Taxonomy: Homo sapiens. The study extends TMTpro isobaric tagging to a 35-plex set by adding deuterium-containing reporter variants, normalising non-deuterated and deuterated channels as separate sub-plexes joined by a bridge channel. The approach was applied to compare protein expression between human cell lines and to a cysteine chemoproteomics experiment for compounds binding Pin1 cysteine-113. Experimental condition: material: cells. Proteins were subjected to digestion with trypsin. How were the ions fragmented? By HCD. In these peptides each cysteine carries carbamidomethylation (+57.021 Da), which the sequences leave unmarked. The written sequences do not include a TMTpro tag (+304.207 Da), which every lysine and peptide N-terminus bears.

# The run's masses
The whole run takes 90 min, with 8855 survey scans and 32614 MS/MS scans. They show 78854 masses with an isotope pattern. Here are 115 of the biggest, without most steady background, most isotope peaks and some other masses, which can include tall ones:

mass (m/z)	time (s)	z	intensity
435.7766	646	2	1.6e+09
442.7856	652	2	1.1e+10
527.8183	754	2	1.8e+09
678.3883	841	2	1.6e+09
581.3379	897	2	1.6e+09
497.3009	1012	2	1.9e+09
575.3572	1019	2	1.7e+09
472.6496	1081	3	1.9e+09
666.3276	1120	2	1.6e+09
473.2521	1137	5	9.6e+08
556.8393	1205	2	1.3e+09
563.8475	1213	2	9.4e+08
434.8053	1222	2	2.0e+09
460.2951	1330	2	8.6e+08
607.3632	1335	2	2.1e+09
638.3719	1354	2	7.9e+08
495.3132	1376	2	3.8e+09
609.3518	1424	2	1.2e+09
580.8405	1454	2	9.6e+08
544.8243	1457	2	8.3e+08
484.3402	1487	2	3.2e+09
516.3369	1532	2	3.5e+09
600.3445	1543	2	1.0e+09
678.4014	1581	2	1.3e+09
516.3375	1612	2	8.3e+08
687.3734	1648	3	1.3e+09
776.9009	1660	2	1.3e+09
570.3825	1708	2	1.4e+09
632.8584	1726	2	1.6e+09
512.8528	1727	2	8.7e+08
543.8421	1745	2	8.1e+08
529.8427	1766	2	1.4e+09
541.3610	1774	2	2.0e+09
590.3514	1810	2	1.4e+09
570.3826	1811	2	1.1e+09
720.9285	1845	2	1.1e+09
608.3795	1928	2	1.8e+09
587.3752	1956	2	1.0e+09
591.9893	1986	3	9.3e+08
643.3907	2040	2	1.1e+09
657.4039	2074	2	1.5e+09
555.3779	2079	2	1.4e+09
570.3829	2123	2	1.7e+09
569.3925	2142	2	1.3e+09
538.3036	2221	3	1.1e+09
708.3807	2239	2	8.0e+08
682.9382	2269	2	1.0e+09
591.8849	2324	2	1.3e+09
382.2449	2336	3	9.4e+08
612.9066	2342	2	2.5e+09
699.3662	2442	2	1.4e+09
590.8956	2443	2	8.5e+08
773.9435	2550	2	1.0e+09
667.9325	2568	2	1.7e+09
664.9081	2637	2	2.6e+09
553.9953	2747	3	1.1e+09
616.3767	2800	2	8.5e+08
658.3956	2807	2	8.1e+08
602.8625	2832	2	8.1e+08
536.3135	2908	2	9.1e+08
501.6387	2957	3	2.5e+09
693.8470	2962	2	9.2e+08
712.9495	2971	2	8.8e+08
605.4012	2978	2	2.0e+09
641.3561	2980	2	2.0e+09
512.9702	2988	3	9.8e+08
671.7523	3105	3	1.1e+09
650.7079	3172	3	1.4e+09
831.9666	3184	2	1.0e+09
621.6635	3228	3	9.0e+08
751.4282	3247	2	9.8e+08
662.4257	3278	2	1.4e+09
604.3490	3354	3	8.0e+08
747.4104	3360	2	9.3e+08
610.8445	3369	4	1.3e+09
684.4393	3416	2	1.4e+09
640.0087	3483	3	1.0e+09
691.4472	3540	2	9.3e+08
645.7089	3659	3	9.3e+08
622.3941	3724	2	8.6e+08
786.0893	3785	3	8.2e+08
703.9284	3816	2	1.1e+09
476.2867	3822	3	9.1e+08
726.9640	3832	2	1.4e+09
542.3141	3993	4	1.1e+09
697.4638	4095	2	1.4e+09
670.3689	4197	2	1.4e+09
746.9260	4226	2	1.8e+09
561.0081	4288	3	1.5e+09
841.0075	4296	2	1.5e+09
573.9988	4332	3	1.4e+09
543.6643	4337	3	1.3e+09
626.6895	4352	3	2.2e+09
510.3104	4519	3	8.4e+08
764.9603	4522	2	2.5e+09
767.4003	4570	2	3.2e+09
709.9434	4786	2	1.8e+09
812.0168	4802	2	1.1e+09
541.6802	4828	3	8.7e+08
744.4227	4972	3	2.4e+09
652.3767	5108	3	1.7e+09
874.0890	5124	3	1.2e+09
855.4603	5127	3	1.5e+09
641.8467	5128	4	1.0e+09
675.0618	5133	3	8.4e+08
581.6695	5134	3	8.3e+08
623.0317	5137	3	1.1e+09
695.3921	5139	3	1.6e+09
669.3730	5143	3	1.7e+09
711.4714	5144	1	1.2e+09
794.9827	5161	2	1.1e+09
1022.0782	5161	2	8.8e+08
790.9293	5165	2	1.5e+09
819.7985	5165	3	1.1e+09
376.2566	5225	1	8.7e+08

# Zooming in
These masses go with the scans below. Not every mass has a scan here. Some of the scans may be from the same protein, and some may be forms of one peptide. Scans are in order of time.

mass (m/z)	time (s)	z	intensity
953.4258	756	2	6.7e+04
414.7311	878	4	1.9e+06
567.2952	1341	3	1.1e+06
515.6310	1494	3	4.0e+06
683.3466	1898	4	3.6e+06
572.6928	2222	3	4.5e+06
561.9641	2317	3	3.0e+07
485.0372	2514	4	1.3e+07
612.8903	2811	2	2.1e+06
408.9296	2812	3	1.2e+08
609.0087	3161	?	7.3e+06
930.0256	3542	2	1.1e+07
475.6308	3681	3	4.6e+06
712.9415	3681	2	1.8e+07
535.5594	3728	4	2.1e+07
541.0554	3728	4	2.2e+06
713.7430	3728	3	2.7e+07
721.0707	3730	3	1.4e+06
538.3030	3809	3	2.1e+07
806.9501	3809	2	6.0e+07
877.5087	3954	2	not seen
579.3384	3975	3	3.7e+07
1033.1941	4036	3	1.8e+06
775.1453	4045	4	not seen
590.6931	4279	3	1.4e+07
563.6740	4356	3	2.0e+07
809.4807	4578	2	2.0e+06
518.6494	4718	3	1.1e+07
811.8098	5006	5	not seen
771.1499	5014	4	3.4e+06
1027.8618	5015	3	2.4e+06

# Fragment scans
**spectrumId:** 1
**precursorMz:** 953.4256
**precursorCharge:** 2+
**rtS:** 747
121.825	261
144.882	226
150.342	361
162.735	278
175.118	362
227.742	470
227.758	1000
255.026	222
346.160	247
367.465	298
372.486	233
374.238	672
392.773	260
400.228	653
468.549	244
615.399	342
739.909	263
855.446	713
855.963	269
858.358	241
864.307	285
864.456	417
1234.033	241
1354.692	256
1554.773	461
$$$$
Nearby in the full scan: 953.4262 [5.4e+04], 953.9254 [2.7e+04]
Peak identities: none
Sequences that fit: unassigned

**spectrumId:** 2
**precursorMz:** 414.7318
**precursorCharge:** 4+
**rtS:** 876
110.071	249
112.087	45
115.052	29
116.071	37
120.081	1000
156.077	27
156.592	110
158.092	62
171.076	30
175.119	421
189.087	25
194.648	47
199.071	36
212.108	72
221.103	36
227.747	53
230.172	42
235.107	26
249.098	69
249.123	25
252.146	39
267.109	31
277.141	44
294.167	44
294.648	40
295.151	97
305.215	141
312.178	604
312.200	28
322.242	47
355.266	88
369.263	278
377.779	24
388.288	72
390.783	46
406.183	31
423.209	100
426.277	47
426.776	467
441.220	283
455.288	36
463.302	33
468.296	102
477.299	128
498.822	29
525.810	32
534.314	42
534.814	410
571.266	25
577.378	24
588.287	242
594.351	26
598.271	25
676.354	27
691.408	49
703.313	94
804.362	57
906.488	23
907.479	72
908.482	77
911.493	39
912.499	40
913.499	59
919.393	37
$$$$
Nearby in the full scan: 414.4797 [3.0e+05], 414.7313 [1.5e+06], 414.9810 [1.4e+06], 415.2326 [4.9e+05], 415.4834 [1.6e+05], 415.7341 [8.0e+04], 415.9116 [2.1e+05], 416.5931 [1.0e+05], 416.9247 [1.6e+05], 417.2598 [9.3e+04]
Peak identities: y1+ = 175.12, y2+ = 312.18, y2++ = 156.59, y3+ = 441.22, y4+ = 588.29, y4++ = 294.65, y5+ = 703.31, y5+++ = 235.11, y6+ = 804.36, y7+ = 919.39, b1++ = 369.26, b2++ = 426.78, b3++ = 477.30, b4++ = 534.81, y1-NH3+ = 158.09, y2-H2O+ = 294.17, y2-NH3+ = 295.15, y3-H2O+ = 423.21, y3-H2O++ = 212.11, y4-NH3+ = 571.27, b3-H2O++ = 468.30, b4-H2O++ = 525.81, int. EH-H2O = 249.10, int. EH = 267.11, H immonium = 110.07, R-NH3 immonium = 112.09, F immonium = 120.08, tag ion = 305.22
Sequences that fit: {"KDTDFEHR": "99%"}
Source protein: ATP-dependent 6-phosphofructokinase, liver type (PFKL, P17858)

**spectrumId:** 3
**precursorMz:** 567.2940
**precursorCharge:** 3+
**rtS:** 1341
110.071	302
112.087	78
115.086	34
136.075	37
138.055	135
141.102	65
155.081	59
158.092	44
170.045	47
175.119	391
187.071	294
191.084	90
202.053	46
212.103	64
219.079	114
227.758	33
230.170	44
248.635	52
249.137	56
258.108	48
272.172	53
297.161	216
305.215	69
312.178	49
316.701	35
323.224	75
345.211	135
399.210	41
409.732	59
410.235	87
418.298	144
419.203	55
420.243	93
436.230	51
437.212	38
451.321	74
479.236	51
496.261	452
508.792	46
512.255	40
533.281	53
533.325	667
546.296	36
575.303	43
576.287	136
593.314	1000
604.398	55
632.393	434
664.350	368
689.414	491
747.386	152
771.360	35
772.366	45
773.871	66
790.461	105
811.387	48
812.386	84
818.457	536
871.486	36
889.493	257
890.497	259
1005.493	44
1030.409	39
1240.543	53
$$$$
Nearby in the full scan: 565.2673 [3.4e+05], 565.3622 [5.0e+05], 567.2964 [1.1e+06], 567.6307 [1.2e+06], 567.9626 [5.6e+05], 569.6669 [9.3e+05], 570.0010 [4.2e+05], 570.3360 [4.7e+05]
Peak identities: y1+ = 175.12, y2+ = 312.18, y3+ = 399.21, y4+ = 496.26, y4++ = 248.64, y5+ = 593.31, y5++ = 297.16, y6+ = 664.35, y7+ = 811.39, b1+ = 418.30, b2+ = 533.33, b3+ = 632.39, b4+ = 689.41, b5+ = 818.46, b6+ = 889.49, y1-NH3+ = 158.09, y4-NH3+ = 479.24, y5-H2O+ = 575.30, y5-NH3+ = 576.29, y7-CH4SO+ = 747.39, b6-H2O+ = 871.49, a3+ = 604.40, a5+ = 790.46, int. GE = 187.07, int. AM[+15.9949]-CO = 191.08, int. AM[+15.9949] = 219.08, int. GEA = 258.11, int. PPSH = 419.20, H immonium = 110.07, R-NH3 immonium = 112.09, tag ion = 305.22, b6+ M+1 = 890.50
Sequences that fit: {"LDVGEAM[+15.9949]APPSHR": "99%"}
Source protein: Proline-, glutamic acid- and leucine-rich protein 1 (PELP1, Q8IZL8)

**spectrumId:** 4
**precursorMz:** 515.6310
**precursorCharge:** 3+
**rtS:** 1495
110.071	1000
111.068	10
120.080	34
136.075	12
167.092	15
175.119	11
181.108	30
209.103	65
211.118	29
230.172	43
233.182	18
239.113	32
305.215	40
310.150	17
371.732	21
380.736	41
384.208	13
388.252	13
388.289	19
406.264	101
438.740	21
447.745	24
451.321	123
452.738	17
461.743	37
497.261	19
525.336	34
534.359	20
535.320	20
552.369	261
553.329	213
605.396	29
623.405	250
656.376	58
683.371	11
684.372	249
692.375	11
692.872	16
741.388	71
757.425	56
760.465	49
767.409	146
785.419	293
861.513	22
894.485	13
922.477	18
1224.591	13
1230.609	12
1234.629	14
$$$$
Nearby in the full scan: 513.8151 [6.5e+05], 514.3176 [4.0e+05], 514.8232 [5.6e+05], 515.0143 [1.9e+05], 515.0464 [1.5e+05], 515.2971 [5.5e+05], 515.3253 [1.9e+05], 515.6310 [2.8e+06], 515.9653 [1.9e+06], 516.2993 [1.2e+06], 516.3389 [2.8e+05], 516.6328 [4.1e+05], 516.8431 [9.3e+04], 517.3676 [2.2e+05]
Peak identities: y1+ = 451.32, y2+ = 552.37, y3+ = 623.41, y4+ = 760.47, y4++ = 380.74, y5+ = 861.51, b1+ = 406.26, b2+ = 553.33, b3+ = 684.37, b4+ = 785.42, b5+ = 922.48, b5++ = 461.74, b6++ = 497.26, y2-H2O+ = 534.36, y3-H2O+ = 605.40, y4-H2O++ = 371.73, b2-H2O+ = 535.32, b4-H2O+ = 767.41, b5-H2O++ = 452.74, a2+ = 525.34, a3+ = 656.38, a4+ = 757.43, a5+ = 894.49, int. HA-CO = 181.11, int. HA = 209.10, int. TH-CO = 211.12, int. TH = 239.11, int. THA = 310.15, H immonium = 110.07, F immonium = 120.08, tag ion = 305.22
Sequences that fit: {"TFMTHATK": "99%"}
Source protein: Cleavage and polyadenylation specificity factor subunit 3 (CPSF3, Q9UKF6)

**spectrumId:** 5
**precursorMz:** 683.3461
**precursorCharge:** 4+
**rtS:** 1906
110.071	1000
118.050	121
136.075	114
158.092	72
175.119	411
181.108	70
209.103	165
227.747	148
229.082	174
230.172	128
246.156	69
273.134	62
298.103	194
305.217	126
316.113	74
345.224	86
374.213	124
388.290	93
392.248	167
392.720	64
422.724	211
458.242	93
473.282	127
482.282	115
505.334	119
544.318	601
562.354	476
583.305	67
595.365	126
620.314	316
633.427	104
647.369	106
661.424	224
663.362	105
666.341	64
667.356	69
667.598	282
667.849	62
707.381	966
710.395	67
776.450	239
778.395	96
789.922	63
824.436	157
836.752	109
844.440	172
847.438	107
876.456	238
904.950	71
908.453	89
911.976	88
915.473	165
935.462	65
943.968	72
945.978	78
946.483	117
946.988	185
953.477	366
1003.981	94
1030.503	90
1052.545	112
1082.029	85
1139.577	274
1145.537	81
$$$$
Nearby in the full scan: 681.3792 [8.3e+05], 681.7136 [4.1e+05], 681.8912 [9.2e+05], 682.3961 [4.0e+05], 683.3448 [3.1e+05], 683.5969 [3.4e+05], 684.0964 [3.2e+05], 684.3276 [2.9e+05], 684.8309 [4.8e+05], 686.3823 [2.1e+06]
Peak identities: y1+ = 175.12, y2+ = 246.16, y3+ = 374.21, y4+ = 473.28, y5+ = 544.32, y6+ = 707.38, y7+ = 844.44, y7++ = 422.72, y8+ = 915.47, y8++ = 458.24, y9+ = 1030.50, y10+ = 1145.54, b1+ = 392.25, b2+ = 505.33, b3+ = 562.35, b4+ = 661.42, b5+ = 776.45, b11++ = 908.45, b12++ = 943.97, y1-NH3+ = 158.09, b12-NH3++ = 935.46, b13-NH3++ = 1003.98, a4+ = 633.43, int. AH-CO = 181.11, int. AH = 209.10, int. DDK = 663.36, H immonium = 110.07, Y immonium = 136.08
Sequences that fit: {"SLGVDM[+15.9949]DDKDDAHYAVQAR": "99%"}
Source protein: GTP-binding protein 4 (GTPBP4, Q9BZE4)

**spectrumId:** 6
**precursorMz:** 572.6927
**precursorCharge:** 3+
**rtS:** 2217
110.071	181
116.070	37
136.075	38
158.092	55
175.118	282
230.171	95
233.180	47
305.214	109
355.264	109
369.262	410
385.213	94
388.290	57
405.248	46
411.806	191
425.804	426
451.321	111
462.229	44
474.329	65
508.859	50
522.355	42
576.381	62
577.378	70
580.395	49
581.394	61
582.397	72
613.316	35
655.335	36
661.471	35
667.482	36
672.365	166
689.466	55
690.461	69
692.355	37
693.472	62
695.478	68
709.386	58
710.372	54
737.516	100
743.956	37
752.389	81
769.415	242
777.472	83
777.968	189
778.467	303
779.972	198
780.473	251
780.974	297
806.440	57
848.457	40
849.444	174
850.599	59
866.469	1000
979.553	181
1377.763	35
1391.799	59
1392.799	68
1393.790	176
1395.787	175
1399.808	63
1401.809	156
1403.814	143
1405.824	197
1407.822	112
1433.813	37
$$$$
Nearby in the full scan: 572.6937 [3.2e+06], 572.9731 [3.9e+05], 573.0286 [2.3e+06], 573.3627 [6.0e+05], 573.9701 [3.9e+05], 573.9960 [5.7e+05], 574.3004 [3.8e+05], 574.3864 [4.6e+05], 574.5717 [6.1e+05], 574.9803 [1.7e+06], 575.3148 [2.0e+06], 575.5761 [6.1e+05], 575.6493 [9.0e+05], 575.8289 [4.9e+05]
Peak identities: y1+ = 175.12, y4+ = 462.23, y6+ = 672.37, y7+ = 769.42, y7++ = 385.21, y8+ = 866.47, y9+ = 979.55, b1+ = 737.52, b1++ = 369.26, b2+ = 850.60, b2++ = 425.80, b3++ = 474.33, y1-NH3+ = 158.09, y6-NH3+ = 655.34, y7-NH3+ = 752.39, y8-H2O+ = 848.46, y8-NH3+ = 849.44, int. IPPP = 405.25, tag ion = 305.21
Sequences that fit: {"KIPPPIGTER": "99%"}
Source protein: Ankyrin repeat and KH domain-containing protein 1 (ANKHD1, Q8IWZ3)

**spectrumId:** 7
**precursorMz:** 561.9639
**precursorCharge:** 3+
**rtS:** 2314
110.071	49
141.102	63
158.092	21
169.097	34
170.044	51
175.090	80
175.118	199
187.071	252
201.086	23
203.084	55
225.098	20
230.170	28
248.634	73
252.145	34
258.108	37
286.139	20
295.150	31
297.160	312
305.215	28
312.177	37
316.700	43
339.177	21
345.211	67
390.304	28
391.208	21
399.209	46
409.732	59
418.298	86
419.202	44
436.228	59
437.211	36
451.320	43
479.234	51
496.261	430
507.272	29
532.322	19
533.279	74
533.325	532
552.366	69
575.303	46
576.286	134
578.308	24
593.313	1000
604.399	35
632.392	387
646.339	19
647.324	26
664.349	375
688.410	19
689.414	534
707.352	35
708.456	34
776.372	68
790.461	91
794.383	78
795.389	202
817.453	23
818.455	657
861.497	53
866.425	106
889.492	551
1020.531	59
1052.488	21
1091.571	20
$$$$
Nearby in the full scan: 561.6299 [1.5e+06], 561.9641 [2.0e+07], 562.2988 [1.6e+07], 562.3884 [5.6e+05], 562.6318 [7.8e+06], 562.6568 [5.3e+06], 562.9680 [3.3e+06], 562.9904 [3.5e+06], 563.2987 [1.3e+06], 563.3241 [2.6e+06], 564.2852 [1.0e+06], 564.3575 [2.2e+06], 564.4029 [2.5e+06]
Relative to scan 3, the neutral mass is about 15.99 Da lighter. Recurring here: that scan's y1+, y2+, y3+, y4+, y4++, y5+, y5++ and y6+. Shifted by that mass: scan 3's y7+ to 795.39.
Peak identities: y1+ = 175.12, y2+ = 312.18, y3+ = 399.21, y4+ = 496.26, y4++ = 248.63, y5+ = 593.31, y5++ = 297.16, y6+ = 664.35, y7+ = 795.39, y8+ = 866.43, y10+ = 1052.49, y11++ = 576.29, b1+ = 418.30, b2+ = 533.33, b3+ = 632.39, b4+ = 689.41, b5+ = 818.46, b6+ = 889.49, b7+ = 1020.53, b8+ = 1091.57, y1-NH3+ = 158.09, y2-NH3+ = 295.15, y4-NH3+ = 479.23, y5-H2O+ = 575.30, y6-H2O+ = 646.34, y6-NH3+ = 647.32, a1+ = 390.30, a3+ = 604.40, a5+ = 790.46, a6+ = 861.50, int. AP-CO = 141.10, int. AP = 169.10, int. AM-CO = 175.09, int. GE = 187.07, int. EA = 201.09, int. AM = 203.08, int. SH = 225.10, int. GEA = 258.11, int. VGE = 286.14, int. PPSH = 419.20, H immonium = 110.07, tag ion = 305.22
Sequences that fit: {"LDVGEAMAPPSHR": "99%"}
Source protein: Proline-, glutamic acid- and leucine-rich protein 1 (PELP1, Q8IZL8)
Probable second peptide in the scan: SDAESLAGVTK/3 at m/z 562.66, with y1+ = 451.32, b2+ = 507.27, y2+ = 552.37, b3+ = 578.31, b4+ = 707.35, y4+ = 708.46, b5+ = 794.38

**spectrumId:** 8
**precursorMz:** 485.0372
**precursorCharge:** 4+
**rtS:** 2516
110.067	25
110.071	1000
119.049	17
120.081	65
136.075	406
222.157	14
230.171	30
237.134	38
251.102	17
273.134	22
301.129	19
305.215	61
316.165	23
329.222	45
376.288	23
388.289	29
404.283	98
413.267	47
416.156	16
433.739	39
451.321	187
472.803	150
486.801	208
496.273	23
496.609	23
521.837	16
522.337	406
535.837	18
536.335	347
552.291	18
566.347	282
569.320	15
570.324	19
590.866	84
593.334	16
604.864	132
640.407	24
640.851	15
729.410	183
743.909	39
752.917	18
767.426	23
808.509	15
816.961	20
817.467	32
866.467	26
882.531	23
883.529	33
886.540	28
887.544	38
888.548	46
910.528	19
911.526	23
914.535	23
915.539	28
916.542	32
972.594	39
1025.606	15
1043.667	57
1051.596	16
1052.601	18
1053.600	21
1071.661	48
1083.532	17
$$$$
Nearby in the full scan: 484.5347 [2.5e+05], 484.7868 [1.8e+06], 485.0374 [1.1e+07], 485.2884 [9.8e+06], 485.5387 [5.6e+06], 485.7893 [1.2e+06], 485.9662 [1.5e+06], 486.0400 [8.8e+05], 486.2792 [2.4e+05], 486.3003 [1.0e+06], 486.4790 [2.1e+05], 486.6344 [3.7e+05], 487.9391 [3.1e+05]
Peak identities: y1+ = 451.32, y2+ = 566.35, y3+ = 729.41, y4+ = 866.47, y4++ = 433.74, y8++ = 640.85, y10++ = 767.43, b1+ = 404.28, b3++ = 329.22, b5++ = 413.27, b6+ = 972.59, b6++ = 486.80, b7+ = 1071.66, b7++ = 536.34, b8++ = 604.86, b10++ = 743.91, b10+++ = 496.27, b3-NH3+ = 640.41, a1+ = 376.29, a7+ = 1043.67, int. VH = 237.13, int. HY-CO = 273.13, int. HY = 301.13, int. PAF = 316.17, int. HYD = 416.16, int. PAFVH = 552.29, int. PRPAF = 569.32, H immonium = 110.07, F immonium = 120.08, Y immonium = 136.08, tag ion = 305.22, b10+++ M+1 = 496.61
Sequences that fit: {"VPRPAFVHYDK": "99%"}
Source protein: Proline-, glutamic acid- and leucine-rich protein 1 (PELP1, Q8IZL8)

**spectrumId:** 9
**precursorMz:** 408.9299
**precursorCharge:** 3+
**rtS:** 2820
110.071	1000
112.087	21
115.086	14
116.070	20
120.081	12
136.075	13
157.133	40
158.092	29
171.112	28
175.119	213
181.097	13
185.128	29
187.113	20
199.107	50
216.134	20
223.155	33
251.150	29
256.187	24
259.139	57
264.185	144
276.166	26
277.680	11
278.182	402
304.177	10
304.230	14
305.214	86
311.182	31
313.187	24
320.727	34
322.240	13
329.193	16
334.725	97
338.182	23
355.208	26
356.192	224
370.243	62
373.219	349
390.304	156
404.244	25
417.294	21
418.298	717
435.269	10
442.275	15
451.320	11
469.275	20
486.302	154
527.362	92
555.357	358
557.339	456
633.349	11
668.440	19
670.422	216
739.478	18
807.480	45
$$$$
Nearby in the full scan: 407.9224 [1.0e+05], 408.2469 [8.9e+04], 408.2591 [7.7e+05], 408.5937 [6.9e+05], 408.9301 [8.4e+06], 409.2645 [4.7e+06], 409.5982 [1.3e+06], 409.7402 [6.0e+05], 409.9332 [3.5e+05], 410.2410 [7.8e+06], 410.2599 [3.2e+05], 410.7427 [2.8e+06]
Peak identities: y1+ = 175.12, y2+ = 276.17, y3+ = 373.22, y3++ = 187.11, y4+ = 486.30, y5+ = 557.34, y6+ = 670.42, y7+ = 807.48, y7++ = 404.24, b1+ = 418.30, b2+ = 555.36, b2++ = 278.18, b3+ = 668.44, b3++ = 334.73, b4+ = 739.48, b4++ = 370.24, y1-NH3+ = 158.09, y2-NH3+ = 259.14, y3-H2O+ = 355.21, y3-NH3+ = 356.19, y4-NH3+ = 469.28, a1+ = 390.30, a2+ = 527.36, int. LA-CO = 157.13, int. PT-CO = 171.11, int. PT-H2O = 181.10, int. LA = 185.13, int. PT = 199.11, int. HL-CO = 223.16, int. HL = 251.15, int. HLAI = 435.27, H immonium = 110.07, R-NH3 immonium = 112.09, tag ion = 305.21
Sequences that fit: {"LHLAIPTR": "99%"}
Source protein: GTP-binding protein 4 (GTPBP4, Q9BZE4)

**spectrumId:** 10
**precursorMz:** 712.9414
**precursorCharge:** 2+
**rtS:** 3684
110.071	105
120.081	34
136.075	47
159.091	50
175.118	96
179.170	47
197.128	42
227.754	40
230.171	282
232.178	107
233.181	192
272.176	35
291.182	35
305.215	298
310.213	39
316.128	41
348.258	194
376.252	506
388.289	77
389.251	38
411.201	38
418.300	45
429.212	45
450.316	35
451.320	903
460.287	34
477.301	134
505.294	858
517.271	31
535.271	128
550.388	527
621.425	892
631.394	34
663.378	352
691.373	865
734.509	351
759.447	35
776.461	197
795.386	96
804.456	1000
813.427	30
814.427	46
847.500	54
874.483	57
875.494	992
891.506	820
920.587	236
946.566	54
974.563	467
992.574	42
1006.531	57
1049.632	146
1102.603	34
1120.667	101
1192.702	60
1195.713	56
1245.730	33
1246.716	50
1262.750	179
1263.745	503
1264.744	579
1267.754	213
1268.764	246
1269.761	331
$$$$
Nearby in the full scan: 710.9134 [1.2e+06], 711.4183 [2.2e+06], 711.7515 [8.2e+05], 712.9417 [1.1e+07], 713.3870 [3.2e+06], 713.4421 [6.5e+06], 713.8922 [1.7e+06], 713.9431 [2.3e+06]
Peak identities: y1+ = 451.32, y2+ = 550.39, y3+ = 621.43, y4+ = 734.51, y5+ = 920.59, y6+ = 1049.63, b1+ = 376.25, b2+ = 505.29, b3+ = 691.37, b4+ = 804.46, b5+ = 875.49, b6+ = 974.56, a1+ = 348.26, a2+ = 477.30, a3+ = 663.38, a4+ = 776.46, a5+ = 847.50, a6+ = 946.57, int. EW = 316.13, int. EWL-H2O = 411.20, int. EWL = 429.21, W immonium = 159.09, tag ion = 305.22
Sequences that fit: {"AEWLAVK": "99%"}
Source protein: Soluble calcium-activated nucleotidase 1 (CANT1, Q8WVQ1)

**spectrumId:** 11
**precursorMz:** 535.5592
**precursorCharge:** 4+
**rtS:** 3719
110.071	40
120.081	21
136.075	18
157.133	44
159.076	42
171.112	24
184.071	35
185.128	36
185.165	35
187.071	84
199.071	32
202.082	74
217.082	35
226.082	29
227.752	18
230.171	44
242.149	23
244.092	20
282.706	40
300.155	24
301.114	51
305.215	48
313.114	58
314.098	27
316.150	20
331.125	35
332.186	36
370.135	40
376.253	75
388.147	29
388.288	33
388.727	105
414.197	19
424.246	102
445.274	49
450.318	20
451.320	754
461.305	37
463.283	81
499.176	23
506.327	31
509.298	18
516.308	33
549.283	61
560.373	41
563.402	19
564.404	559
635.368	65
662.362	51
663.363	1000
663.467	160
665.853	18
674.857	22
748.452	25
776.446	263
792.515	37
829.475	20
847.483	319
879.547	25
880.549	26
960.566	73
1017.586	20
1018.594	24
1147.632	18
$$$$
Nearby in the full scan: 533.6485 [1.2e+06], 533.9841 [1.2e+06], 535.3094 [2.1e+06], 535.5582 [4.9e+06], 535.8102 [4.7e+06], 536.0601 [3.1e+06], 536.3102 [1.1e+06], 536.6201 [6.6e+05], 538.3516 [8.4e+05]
Peak identities: y1+ = 451.32, y2+ = 564.40, y2++ = 282.71, y3+ = 663.47, y4+ = 792.52, y5+ = 879.55, b1+ = 376.25, b2+ = 463.28, b4+ = 663.36, b5+ = 776.45, b6+ = 847.48, b7+ = 960.57, b8+ = 1017.59, b2-H2O+ = 445.27, b3-H2O+ = 516.31, b6-H2O+ = 829.48, a3+ = 506.33, a4+ = 635.37, a5+ = 748.45, int. LA-CO = 157.13, int. SA = 159.08, int. LG = 171.11, int. NS-H2O = 184.07, int. LA = 185.13, int. GE = 187.07, int. SE-H2O = 199.07, int. NS = 202.08, int. SE = 217.08, int. EN-H2O = 226.08, int. ALG = 242.15, int. EN = 244.09, int. LGE = 300.16, int. GEN = 301.11, int. ENS-H2O = 313.11, int. SEV = 316.15, int. ENS = 331.13, int. GENS = 388.15, int. LGEN = 414.20, tag ion = 305.22, y5+ M+1 = 880.55, b8+ M+1 = 1018.59
Sequences that fit: {"ASAELALGENSEVLK": "99%"}
Source protein: Aspartate aminotransferase, mitochondrial (GOT2, P00505)

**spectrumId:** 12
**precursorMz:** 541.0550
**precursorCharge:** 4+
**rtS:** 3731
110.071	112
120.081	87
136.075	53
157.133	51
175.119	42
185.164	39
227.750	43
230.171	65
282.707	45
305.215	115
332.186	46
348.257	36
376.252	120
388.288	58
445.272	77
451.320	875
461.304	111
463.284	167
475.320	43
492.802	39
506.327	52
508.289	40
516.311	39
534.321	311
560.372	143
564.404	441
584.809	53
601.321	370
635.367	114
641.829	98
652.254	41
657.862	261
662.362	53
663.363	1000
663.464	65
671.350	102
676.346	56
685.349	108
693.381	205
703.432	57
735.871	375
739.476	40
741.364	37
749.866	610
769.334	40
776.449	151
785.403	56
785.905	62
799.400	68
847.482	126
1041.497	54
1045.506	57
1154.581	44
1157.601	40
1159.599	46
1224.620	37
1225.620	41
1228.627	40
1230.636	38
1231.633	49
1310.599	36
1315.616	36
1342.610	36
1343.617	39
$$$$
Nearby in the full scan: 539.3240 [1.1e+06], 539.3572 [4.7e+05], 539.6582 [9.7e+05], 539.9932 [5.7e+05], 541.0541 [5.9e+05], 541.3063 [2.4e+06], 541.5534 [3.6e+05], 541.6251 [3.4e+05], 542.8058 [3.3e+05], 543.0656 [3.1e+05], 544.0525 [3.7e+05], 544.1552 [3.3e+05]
Against scan 11, this peptide measures about 21.98 Da heavier. Shared peaks include that scan's b2+, b4+, b5+, b6+, y1+, y2+, y2++ and y3+.
Peak identities: y1+ = 451.32, y2+ = 564.40, y2++ = 282.71, y3+ = 663.46, y8++ = 601.32, y9++ = 657.86, y10++ = 693.38, b1+ = 376.25, b2+ = 463.28, b3+ = 534.32, b4+ = 663.36, b5+ = 776.45, b6+ = 847.48, b2-H2O+ = 445.27, b3-H2O+ = 516.31, a1+ = 348.26, a3+ = 506.33, a4+ = 635.37, tag ion = 305.22
Sequences that fit: {"ASAELALGENSEVLK + a sodium ion in place of a proton (+21.982 Da) (site open)": "90%"}
Source protein: Aspartate aminotransferase, mitochondrial (GOT2, P00505)

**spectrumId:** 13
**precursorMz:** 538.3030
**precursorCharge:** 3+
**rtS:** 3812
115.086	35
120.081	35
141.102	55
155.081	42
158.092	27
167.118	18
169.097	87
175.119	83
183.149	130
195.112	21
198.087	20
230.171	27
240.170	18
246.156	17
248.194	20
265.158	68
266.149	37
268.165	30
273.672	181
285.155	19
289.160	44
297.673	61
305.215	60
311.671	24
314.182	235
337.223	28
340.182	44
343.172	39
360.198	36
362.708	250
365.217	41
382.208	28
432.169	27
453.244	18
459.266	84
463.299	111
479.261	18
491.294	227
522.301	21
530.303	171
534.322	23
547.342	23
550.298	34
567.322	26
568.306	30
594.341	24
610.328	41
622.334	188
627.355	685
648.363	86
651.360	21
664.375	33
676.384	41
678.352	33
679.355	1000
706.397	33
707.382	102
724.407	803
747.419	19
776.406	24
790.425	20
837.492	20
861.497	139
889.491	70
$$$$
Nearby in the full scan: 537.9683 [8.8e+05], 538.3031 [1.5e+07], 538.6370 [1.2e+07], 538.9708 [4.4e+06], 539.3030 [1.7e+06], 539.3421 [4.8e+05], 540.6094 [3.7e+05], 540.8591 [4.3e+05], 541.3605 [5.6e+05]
Peak identities: y1+ = 175.12, y2+ = 246.16, y3+ = 360.20, y4+ = 459.27, y5+ = 530.30, y6+ = 627.36, y6++ = 314.18, y7+ = 724.41, y7++ = 362.71, y8+ = 837.49, b1+ = 491.29, b2+ = 622.33, b3+ = 679.36, b4+ = 776.41, b5+ = 889.49, y1-NH3+ = 158.09, y3-NH3+ = 343.17, y6-NH3+ = 610.33, y7-NH3+ = 707.38, a1+ = 463.30, a2+ = 594.34, a3+ = 651.36, a5+ = 861.50, int. PA-CO = 141.10, int. GP = 155.08, int. PP-CO = 167.12, int. PA = 169.10, int. PP = 195.11, int. PPA = 266.15, int. GPI = 268.17, int. AVN = 285.16, int. GPIP = 365.22, int. PAVN = 382.21, int. PAVNA = 453.24, int. PPAVN = 479.26, int. PPAVNA = 550.30, tag ion = 305.22
Sequences that fit: {"WMGPIPPAVNAR": "99%"}
Source protein: Glutathione S-transferase kappa 1 (GSTK1, Q9Y2Q3)

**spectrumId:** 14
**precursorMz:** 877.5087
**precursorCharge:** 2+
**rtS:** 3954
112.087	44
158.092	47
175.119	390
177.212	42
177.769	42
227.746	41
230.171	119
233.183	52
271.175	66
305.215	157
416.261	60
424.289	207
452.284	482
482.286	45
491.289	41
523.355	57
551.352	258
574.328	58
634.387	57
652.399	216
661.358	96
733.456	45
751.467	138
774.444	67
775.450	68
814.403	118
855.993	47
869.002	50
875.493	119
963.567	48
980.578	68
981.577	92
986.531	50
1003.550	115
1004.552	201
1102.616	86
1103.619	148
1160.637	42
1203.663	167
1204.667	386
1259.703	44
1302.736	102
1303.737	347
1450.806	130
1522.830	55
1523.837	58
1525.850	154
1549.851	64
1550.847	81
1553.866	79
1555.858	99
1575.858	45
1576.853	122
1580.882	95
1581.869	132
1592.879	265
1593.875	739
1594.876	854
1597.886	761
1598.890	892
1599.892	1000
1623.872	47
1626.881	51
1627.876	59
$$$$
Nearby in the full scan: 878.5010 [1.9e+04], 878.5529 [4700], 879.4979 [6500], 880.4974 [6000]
Peak identities: y1+ = 175.12, y4+ = 416.26, y6+ = 574.33, y7+ = 661.36, y8+ = 774.44, y9+ = 875.49, y10+ = 1003.55, y11+ = 1102.62, y12+ = 1203.66, y13+ = 1302.74, b1+ = 452.28, b2+ = 551.35, b3+ = 652.40, b4+ = 751.47, b6+ = 980.58, y1-NH3+ = 158.09, y2-NH3+ = 271.18, y10-NH3+ = 986.53, b3-H2O+ = 634.39, b4-H2O+ = 733.46, a1+ = 424.29, a2+ = 523.36, precursor-NH3++ = 869.00, R-NH3 immonium = 112.09, tag ion = 305.22
Sequences that fit: {"FVTVQTISGTGALR": "99%"}
Source protein: Aspartate aminotransferase, mitochondrial (GOT2, P00505)

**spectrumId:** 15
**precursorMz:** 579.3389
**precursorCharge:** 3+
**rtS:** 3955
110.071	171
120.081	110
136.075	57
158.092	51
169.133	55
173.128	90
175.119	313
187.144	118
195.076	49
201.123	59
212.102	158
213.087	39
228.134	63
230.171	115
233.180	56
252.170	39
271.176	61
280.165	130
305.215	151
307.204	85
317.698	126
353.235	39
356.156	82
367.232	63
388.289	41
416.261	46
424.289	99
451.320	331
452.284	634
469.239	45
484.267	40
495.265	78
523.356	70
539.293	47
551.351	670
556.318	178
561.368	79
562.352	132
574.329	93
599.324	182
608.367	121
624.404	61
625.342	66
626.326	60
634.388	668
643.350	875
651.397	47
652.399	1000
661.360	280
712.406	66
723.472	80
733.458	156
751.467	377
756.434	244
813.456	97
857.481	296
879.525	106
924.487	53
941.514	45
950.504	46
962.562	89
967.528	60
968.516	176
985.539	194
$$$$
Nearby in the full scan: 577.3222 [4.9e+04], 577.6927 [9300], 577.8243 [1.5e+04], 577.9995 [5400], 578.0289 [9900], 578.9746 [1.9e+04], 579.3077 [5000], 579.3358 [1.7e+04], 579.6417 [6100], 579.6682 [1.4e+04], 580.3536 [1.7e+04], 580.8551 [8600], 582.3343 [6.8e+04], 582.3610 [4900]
Against scan 14, this peptide measures about 18.01 Da lighter. Shared peaks include that scan's b1+, b2+, b3+, b4+, y1+ and y4+. Moved by the same mass: scan 14's y6+ to 556.32, y7+ to 643.35, y8+ to 756.43, y9+ to 857.48, y10+ to 985.54.
Peak identities: y1+ = 175.12, y4+ = 416.26, y6+ = 556.32, y7+ = 643.35, y8+ = 756.43, y9+ = 857.48, y10+ = 985.54, b1+ = 452.28, b2+ = 551.35, b3+ = 652.40, b4+ = 751.47, b5+ = 879.53, y1-NH3+ = 158.09, y2-NH3+ = 271.18, y6-NH3+ = 539.29, y7-H2O+ = 625.34, y7-NH3+ = 626.33, y10-H2O+ = 967.53, y10-NH3+ = 968.52, y10-H2O++ = 484.27, b3-H2O+ = 634.39, b4-H2O+ = 733.46, b6-H2O+ = 962.56, a1+ = 424.29, a2+ = 523.36, a3+ = 624.40, a4+ = 723.47, int. VT-CO = 173.13, int. VT = 201.12, int. T[-18.0106]GA = 212.10, int. VQ = 228.13, F immonium = 120.08, tag ion = 305.22
Sequences that fit: {"FVTVQTISGT[-18.0106]GALR": "75%", "FVTVQTIS[-18.0106]GTGALR": "10%"}
Source protein: Aspartate aminotransferase, mitochondrial (GOT2, P00505)

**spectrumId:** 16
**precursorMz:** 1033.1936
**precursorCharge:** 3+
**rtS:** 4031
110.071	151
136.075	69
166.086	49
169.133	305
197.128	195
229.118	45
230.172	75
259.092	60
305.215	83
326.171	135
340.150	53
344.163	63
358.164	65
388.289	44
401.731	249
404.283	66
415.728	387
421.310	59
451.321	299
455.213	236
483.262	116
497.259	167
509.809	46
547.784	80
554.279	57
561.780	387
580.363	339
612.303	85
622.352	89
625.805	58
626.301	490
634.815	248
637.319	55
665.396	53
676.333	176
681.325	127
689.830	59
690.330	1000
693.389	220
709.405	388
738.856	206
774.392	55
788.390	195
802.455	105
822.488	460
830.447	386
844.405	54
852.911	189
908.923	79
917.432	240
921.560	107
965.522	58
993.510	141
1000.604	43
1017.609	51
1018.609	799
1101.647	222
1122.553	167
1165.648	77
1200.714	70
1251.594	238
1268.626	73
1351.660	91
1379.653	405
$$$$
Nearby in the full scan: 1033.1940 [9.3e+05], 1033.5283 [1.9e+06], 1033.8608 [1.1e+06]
Peak identities: y1+ = 451.32, y2+ = 580.36, y3+ = 709.41, y4+ = 822.49, y5+ = 921.56, y6+ = 1018.61, y6++ = 509.81, y7+ = 1165.65, b1+ = 404.28, b2+ = 622.35, b3+ = 693.39, b4+ = 830.45, b4++ = 415.73, b5+ = 993.51, b5++ = 497.26, b6+ = 1122.55, b6++ = 561.78, b7+ = 1251.59, b7++ = 626.30, b8+ = 1379.65, b8++ = 690.33, b9++ = 738.86, b10++ = 788.39, b11++ = 852.91, b12++ = 917.43, y6-H2O+ = 1000.60, y7-CH4SO+ = 1101.65, y8-CH4SO+ = 1200.71, b8-H2O++ = 681.33, b11-NH3++ = 844.41, b12-NH3++ = 908.92, a3+ = 665.40, a4+ = 802.46, a5+ = 965.52, a8+ = 1351.66, int. PV-CO = 169.13, int. PV = 197.13, int. VE = 229.12, int. EE = 259.09, int. PVE = 326.17, int. VEE-H2O = 340.15, int. VM[+15.9949]P = 344.16, int. VEE = 358.16, int. PVEE = 455.21, int. PVEEV = 554.28, H immonium = 110.07, Y immonium = 136.08, tag ion = 305.22
Sequences that fit: {"VW[+31.9898]AHYEEQPVEEVM[+15.9949]PVLEEK": "90%"}
Source protein: Staphylococcal nuclease domain-containing protein 1 (SND1, Q7KZF4)

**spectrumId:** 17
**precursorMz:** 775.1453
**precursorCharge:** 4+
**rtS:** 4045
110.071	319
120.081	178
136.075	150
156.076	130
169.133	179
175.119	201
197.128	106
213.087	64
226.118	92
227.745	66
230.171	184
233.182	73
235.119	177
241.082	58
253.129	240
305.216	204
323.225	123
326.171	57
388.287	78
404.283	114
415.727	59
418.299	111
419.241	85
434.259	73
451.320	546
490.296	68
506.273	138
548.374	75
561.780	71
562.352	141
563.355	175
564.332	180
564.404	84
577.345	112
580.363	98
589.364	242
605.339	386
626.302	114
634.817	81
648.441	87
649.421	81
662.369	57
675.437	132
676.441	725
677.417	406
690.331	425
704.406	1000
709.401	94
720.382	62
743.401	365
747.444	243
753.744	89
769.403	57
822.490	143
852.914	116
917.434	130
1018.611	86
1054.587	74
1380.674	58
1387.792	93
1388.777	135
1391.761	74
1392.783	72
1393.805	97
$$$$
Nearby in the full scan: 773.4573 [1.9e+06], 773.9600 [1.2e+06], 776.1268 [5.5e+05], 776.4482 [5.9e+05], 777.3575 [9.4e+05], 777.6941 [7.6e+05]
Same neutral mass as scan 16, in a different charge state and at about the same time. The peaks in common include that scan's b8++, b11++, b12++, y1+, y2+, y3+, y4+ and y6+.
Peak identities: y1+ = 451.32, y2+ = 580.36, y3+ = 709.40, y4+ = 822.49, y6+ = 1018.61, b1+ = 404.28, b4++ = 415.73, b6++ = 561.78, b7++ = 626.30, b8++ = 690.33, b11++ = 852.91, b12++ = 917.43, y2-H2O+ = 562.35, int. PVE = 326.17, H immonium = 110.07, Y immonium = 136.08, tag ion = 305.22
Sequences that fit: {"VW[+31.9898]AHYEEQPVEEVM[+15.9949]PVLEEK": "85%", "another sequence or form": "15%"}
Source protein: Staphylococcal nuclease domain-containing protein 1 (SND1, Q7KZF4)

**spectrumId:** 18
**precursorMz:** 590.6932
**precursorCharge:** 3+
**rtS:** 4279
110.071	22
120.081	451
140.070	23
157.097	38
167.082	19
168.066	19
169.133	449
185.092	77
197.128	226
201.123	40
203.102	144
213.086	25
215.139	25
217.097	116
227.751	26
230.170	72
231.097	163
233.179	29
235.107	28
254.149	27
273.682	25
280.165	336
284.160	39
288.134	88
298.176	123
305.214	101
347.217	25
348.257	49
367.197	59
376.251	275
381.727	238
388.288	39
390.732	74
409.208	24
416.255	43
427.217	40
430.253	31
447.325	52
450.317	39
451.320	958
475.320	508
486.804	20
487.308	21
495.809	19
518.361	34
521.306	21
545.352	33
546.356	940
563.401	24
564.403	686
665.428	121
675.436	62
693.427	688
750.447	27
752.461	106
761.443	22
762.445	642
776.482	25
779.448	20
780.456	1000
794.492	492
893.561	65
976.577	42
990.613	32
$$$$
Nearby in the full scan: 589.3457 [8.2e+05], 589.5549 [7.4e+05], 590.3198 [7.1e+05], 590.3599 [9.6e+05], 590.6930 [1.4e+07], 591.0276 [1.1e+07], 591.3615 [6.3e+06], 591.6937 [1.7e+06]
Peak identities: y1+ = 451.32, y2+ = 564.40, y4+ = 794.49, y5+ = 893.56, y6+ = 990.61, y6++ = 495.81, b1+ = 376.25, b2+ = 475.32, b3+ = 546.36, b4+ = 693.43, b5+ = 780.46, b7+ = 976.58, y3-H2O+ = 675.44, y4-H2O+ = 776.48, y6-H2O++ = 486.80, b5-H2O+ = 762.45, a1+ = 348.26, a2+ = 447.33, a3+ = 518.36, a4+ = 665.43, a5+ = 752.46, int. SP-CO = 157.10, int. SP-H2O = 167.08, int. PV-CO = 169.13, int. SP = 185.09, int. PV = 197.13, int. VT = 201.12, int. TE-CO = 203.10, int. TE-H2O = 213.09, int. FS-H2O = 217.10, int. TE = 231.10, int. FS = 235.11, int. PVT-H2O = 280.17, int. SPV = 284.16, int. PVT = 298.18, int. PVTE = 427.22, F immonium = 120.08, tag ion = 305.21, y6-H2O++ M+1 = 487.31
Sequences that fit: {"AVAFSPVTELK": "99%"}
Source protein: ATP-dependent 6-phosphofructokinase, liver type (PFKL, P17858)

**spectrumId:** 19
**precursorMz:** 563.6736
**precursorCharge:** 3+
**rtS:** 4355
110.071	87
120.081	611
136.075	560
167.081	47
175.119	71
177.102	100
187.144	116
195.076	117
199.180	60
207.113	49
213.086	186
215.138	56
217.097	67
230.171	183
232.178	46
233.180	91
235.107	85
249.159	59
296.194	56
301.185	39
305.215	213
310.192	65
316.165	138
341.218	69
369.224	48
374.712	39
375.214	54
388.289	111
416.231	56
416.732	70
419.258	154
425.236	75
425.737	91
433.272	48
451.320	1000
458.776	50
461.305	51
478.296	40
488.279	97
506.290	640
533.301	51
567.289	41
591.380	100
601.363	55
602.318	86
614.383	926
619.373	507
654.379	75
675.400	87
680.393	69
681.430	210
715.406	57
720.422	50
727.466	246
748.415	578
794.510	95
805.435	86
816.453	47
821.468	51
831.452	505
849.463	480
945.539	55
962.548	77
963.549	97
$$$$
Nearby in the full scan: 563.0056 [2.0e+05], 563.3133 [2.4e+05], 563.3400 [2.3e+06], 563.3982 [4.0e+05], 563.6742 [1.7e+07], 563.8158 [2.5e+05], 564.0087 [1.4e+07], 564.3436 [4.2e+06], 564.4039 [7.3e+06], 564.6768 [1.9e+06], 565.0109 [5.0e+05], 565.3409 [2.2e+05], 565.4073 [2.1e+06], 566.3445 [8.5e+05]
Peak identities: y1+ = 451.32, y2+ = 614.38, y3+ = 727.47, b1+ = 419.26, b2+ = 506.29, b3+ = 619.37, b4+ = 748.42, b5+ = 849.46, b6+ = 962.55, b2-H2O+ = 488.28, b3-H2O+ = 601.36, b5-H2O+ = 831.45, a2+ = 478.30, a3+ = 591.38, a4+ = 720.42, a5+ = 821.47, int. TL-CO = 187.14, int. TL = 215.14, Y immonium = 136.08, tag ion = 305.22
Sequences that fit: {"NSLETLLYK": "99%"}
Source protein: Breakpoint cluster region protein (BCR, P11274)

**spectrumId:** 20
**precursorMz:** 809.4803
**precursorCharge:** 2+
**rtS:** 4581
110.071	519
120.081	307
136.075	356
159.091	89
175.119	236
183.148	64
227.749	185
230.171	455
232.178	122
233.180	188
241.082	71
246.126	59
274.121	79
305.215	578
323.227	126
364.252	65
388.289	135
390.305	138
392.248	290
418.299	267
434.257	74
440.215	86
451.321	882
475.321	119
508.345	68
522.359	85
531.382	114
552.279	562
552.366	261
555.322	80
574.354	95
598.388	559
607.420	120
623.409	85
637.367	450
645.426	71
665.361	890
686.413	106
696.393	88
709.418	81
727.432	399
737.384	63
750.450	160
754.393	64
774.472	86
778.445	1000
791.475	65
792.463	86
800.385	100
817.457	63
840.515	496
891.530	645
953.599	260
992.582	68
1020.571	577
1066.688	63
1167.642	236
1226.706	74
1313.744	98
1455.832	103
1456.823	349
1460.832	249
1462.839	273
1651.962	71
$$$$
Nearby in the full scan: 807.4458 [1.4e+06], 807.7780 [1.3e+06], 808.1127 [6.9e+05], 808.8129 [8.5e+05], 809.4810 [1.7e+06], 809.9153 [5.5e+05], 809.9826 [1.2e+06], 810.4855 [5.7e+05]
Peak identities: y1+ = 451.32, y2+ = 598.39, y3+ = 727.43, y4+ = 840.52, y5+ = 953.60, y6+ = 1066.69, y7+ = 1226.71, b1+ = 392.25, b2+ = 552.28, b3+ = 665.36, b4+ = 778.45, b5+ = 891.53, b6+ = 1020.57, b7+ = 1167.64, y3-H2O+ = 709.42, a1+ = 364.25, a3+ = 637.37, a4+ = 750.45, a6+ = 992.58, int. CI-CO = 246.13, int. CI = 274.12, F immonium = 120.08, tag ion = 305.22
Sequences that fit: {"SCIILEFK": "99%"}
Source protein: Cleavage and polyadenylation specificity factor subunit 3 (CPSF3, Q9UKF6)

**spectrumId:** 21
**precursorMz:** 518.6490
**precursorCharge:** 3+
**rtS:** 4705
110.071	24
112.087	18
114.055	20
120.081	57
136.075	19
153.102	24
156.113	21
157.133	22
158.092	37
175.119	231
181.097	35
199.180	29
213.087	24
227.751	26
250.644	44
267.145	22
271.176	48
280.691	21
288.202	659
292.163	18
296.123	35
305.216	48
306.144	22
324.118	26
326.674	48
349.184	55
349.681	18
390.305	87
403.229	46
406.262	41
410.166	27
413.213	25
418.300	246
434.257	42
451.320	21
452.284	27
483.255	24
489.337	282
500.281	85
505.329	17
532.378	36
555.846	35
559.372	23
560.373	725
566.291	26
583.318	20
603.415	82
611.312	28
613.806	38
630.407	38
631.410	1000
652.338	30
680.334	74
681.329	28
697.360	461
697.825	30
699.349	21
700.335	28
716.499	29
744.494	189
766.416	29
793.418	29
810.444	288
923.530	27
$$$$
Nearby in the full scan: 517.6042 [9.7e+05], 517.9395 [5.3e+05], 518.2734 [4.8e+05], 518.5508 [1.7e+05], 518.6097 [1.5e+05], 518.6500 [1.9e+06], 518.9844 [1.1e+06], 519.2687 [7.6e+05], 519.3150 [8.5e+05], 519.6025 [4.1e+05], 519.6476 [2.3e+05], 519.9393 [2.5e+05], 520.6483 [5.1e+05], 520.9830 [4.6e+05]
Peak identities: y1+ = 175.12, y2+ = 288.20, y3+ = 403.23, y4+ = 500.28, y4++ = 250.64, y5+ = 583.32, y5++ = 292.16, y6+ = 697.36, y6++ = 349.18, y7+ = 810.44, y8+ = 923.53, b1+ = 418.30, b2+ = 489.34, b3+ = 560.37, b4+ = 631.41, b5+ = 744.49, y1-NH3+ = 158.09, y2-NH3+ = 271.18, y4-NH3+ = 483.26, y5-NH3+ = 566.29, y6-NH3+ = 680.33, y7-NH3+ = 793.42, a1+ = 390.31, a3+ = 532.38, a4+ = 603.42, a5+ = 716.50, int. T[-18.0106]P-CO = 153.10, int. T[-18.0106]P = 181.10, int. PD = 213.09, int. T[-18.0106]PD = 296.12, int. NT[-18.0106]PD = 410.17, R-NH3 immonium = 112.09, tag ion = 305.22
Sequences that fit: {"IAAAILNT[-18.0106]PDLR": "90%"}
Source protein: Aspartate aminotransferase, mitochondrial (GOT2, P00505)

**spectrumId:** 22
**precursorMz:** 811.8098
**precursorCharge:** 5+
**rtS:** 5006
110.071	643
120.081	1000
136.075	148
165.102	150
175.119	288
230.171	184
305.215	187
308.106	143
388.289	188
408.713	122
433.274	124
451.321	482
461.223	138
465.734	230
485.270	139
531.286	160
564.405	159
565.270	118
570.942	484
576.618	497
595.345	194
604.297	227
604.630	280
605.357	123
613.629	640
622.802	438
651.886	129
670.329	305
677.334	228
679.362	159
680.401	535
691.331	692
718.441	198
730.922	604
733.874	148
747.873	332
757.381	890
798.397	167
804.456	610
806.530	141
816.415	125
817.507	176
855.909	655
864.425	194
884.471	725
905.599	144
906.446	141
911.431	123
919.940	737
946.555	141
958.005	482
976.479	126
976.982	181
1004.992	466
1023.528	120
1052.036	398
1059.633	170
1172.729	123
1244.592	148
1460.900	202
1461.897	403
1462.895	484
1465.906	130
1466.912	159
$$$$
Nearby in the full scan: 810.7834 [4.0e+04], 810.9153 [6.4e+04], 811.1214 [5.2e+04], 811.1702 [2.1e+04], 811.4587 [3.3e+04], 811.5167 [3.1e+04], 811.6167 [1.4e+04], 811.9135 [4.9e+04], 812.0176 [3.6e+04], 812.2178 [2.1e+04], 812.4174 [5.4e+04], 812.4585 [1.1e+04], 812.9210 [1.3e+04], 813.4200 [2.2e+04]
Peak identities: y1+ = 175.12, y4+ = 531.29, y6+ = 757.38, y7++ = 595.35, y8++ = 651.89, y9++ = 680.40, y10++ = 730.92, y11++ = 804.46, y12++ = 884.47, y13++ = 958.01, y14++ = 1023.53, y15++ = 1052.04, b4+ = 679.36, b5+ = 816.42, b5++ = 408.71, b6++ = 465.73, b8+ = 1244.59, b8++ = 622.80, b9++ = 691.33, b9+++ = 461.22, b10++ = 747.87, b11++ = 798.40, b12++ = 855.91, b12+++ = 570.94, b13++ = 919.94, b13+++ = 613.63, b14++ = 976.48, b15++ = 1004.99, b15+++ = 670.33, b13-NH3++ = 911.43, int. FC = 308.11, H immonium = 110.07, F immonium = 120.08, tag ion = 305.22, b14++ M+1 = 976.98
Sequences that fit: {"EGSTHNWQHITDQIGMFCFTGLKPEQVER selected as M+1": "99%"}
Source protein: Aspartate aminotransferase, mitochondrial (GOT2, P00505)

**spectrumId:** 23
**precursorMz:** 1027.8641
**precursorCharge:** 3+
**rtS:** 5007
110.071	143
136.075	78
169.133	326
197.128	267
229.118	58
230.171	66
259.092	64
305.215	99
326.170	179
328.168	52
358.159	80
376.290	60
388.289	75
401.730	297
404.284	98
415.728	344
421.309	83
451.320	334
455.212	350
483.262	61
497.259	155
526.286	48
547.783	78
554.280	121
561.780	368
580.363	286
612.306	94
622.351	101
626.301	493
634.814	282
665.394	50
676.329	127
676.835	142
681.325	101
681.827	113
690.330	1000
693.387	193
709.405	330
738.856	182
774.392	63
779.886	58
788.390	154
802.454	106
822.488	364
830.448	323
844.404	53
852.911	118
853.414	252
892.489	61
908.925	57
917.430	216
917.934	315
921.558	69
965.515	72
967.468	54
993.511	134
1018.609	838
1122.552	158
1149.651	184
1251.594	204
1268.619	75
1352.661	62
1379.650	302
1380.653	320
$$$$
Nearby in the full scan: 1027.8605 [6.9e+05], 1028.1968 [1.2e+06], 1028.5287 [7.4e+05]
Compared with scan 17, the neutral mass is about 15.98 Da lighter. The peaks in common include that scan's b8++, b11++, b12++, y1+, y2+, y3+, y4+ and y6+.
Peak identities: y1+ = 451.32, y2+ = 580.36, y3+ = 709.41, y4+ = 822.49, y5+ = 921.56, y6+ = 1018.61, y7+ = 1149.65, b1+ = 404.28, b2+ = 622.35, b3+ = 693.39, b4+ = 830.45, b4++ = 415.73, b5+ = 993.51, b5++ = 497.26, b6+ = 1122.55, b6++ = 561.78, b7+ = 1251.59, b7++ = 626.30, b8+ = 1379.65, b8++ = 690.33, b9++ = 738.86, b10++ = 788.39, b11++ = 852.91, b12++ = 917.43, b8-H2O++ = 681.33, b11-NH3++ = 844.40, b12-NH3++ = 908.93, a1+ = 376.29, a3+ = 665.39, a4+ = 802.45, a5+ = 965.52, int. PV-CO = 169.13, int. PV = 197.13, int. VE = 229.12, int. EE = 259.09, int. PVE = 326.17, int. VMP = 328.17, int. VEE = 358.16, int. PVEE = 455.21, int. PVEEV = 554.28, H immonium = 110.07, Y immonium = 136.08, tag ion = 305.22, b8-H2O++ M+1 = 681.83, b12++ M+1 = 917.93, b8+ M+1 = 1380.65
Sequences that fit: {"VW[+31.9898]AHYEEQPVEEVMPVLEEK": "90%"}
Source protein: Staphylococcal nuclease domain-containing protein 1 (SND1, Q7KZF4)

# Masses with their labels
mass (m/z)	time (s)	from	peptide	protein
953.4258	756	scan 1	no label	-
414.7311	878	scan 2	KDTDFEHR	PFKL
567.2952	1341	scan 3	LDVGEAM[+15.9949]APPSHR	PELP1
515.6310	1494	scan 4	TFMTHATK	CPSF3
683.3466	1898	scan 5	SLGVDM[+15.9949]DDKDDAHYAVQAR	GTPBP4
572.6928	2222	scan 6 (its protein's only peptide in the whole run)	KIPPPIGTER	ANKHD1 (rests on one peptide)
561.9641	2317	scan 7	LDVGEAMAPPSHR	PELP1
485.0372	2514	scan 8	VPRPAFVHYDK	PELP1
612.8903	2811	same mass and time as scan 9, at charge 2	LHLAIPTR	GTPBP4
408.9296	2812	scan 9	LHLAIPTR	GTPBP4
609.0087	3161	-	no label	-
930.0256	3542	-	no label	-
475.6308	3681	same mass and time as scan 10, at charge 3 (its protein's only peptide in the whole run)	AEWLAVK	CANT1 (rests on one peptide)
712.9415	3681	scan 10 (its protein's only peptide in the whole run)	AEWLAVK	CANT1 (rests on one peptide)
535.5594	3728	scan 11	ASAELALGENSEVLK	GOT2
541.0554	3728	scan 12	ASAELALGENSEVLK + a sodium ion in place of a proton (+21.982 Da) (site open)	GOT2
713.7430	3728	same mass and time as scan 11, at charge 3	ASAELALGENSEVLK	GOT2
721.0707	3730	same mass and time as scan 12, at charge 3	ASAELALGENSEVLK + a sodium ion in place of a proton (+21.982 Da) (site open)	GOT2
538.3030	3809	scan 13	WMGPIPPAVNAR	GSTK1
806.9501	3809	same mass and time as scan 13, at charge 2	WMGPIPPAVNAR	GSTK1
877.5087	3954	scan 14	FVTVQTISGTGALR	GOT2
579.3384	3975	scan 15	FVTVQTISGT[-18.0106]GALR (site uncertain)	GOT2
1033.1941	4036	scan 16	VW[+31.9898]AHYEEQPVEEVM[+15.9949]PVLEEK	SND1
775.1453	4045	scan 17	VW[+31.9898]AHYEEQPVEEVM[+15.9949]PVLEEK	SND1
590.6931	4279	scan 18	AVAFSPVTELK	PFKL
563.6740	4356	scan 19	NSLETLLYK	BCR
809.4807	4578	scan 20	SCIILEFK	CPSF3
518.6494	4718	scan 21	IAAAILNT[-18.0106]PDLR	GOT2
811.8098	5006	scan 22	EGSTHNWQHITDQIGMFCFTGLKPEQVER selected as M+1	GOT2
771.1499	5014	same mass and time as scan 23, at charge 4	VW[+31.9898]AHYEEQPVEEVMPVLEEK	SND1
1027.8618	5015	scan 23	VW[+31.9898]AHYEEQPVEEVMPVLEEK	SND1

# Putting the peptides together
- Scans 2 and 18: 2 peptides of ATP-dependent 6-phosphofructokinase, liver type (PFKL, P17858). These scans cover residues 716-734 of its 780 residues.
- Scans 3, 7 and 8: 2 peptides of Proline-, glutamic acid- and leucine-rich protein 1 (PELP1, Q8IZL8). These scans cover residues 499-511 and 760-770 of its 1130 residues.
- Scans 4 and 20: 2 peptides of Cleavage and polyadenylation specificity factor subunit 3 (CPSF3, Q9UKF6). These scans cover residues 26-33 and 93-100 of its 684 residues.
- Scans 5 and 9: 2 peptides of GTP-binding protein 4 (GTPBP4, Q9BZE4). These scans cover residues 360-367 and 526-544 of its 634 residues.
- Scans 11, 12, 14, 15, 21 and 22: 4 peptides of Aspartate aminotransferase, mitochondrial (GOT2, P00505). These scans cover residues 108-122, 126-139, 326-337 and 365-393 of its 430 residues.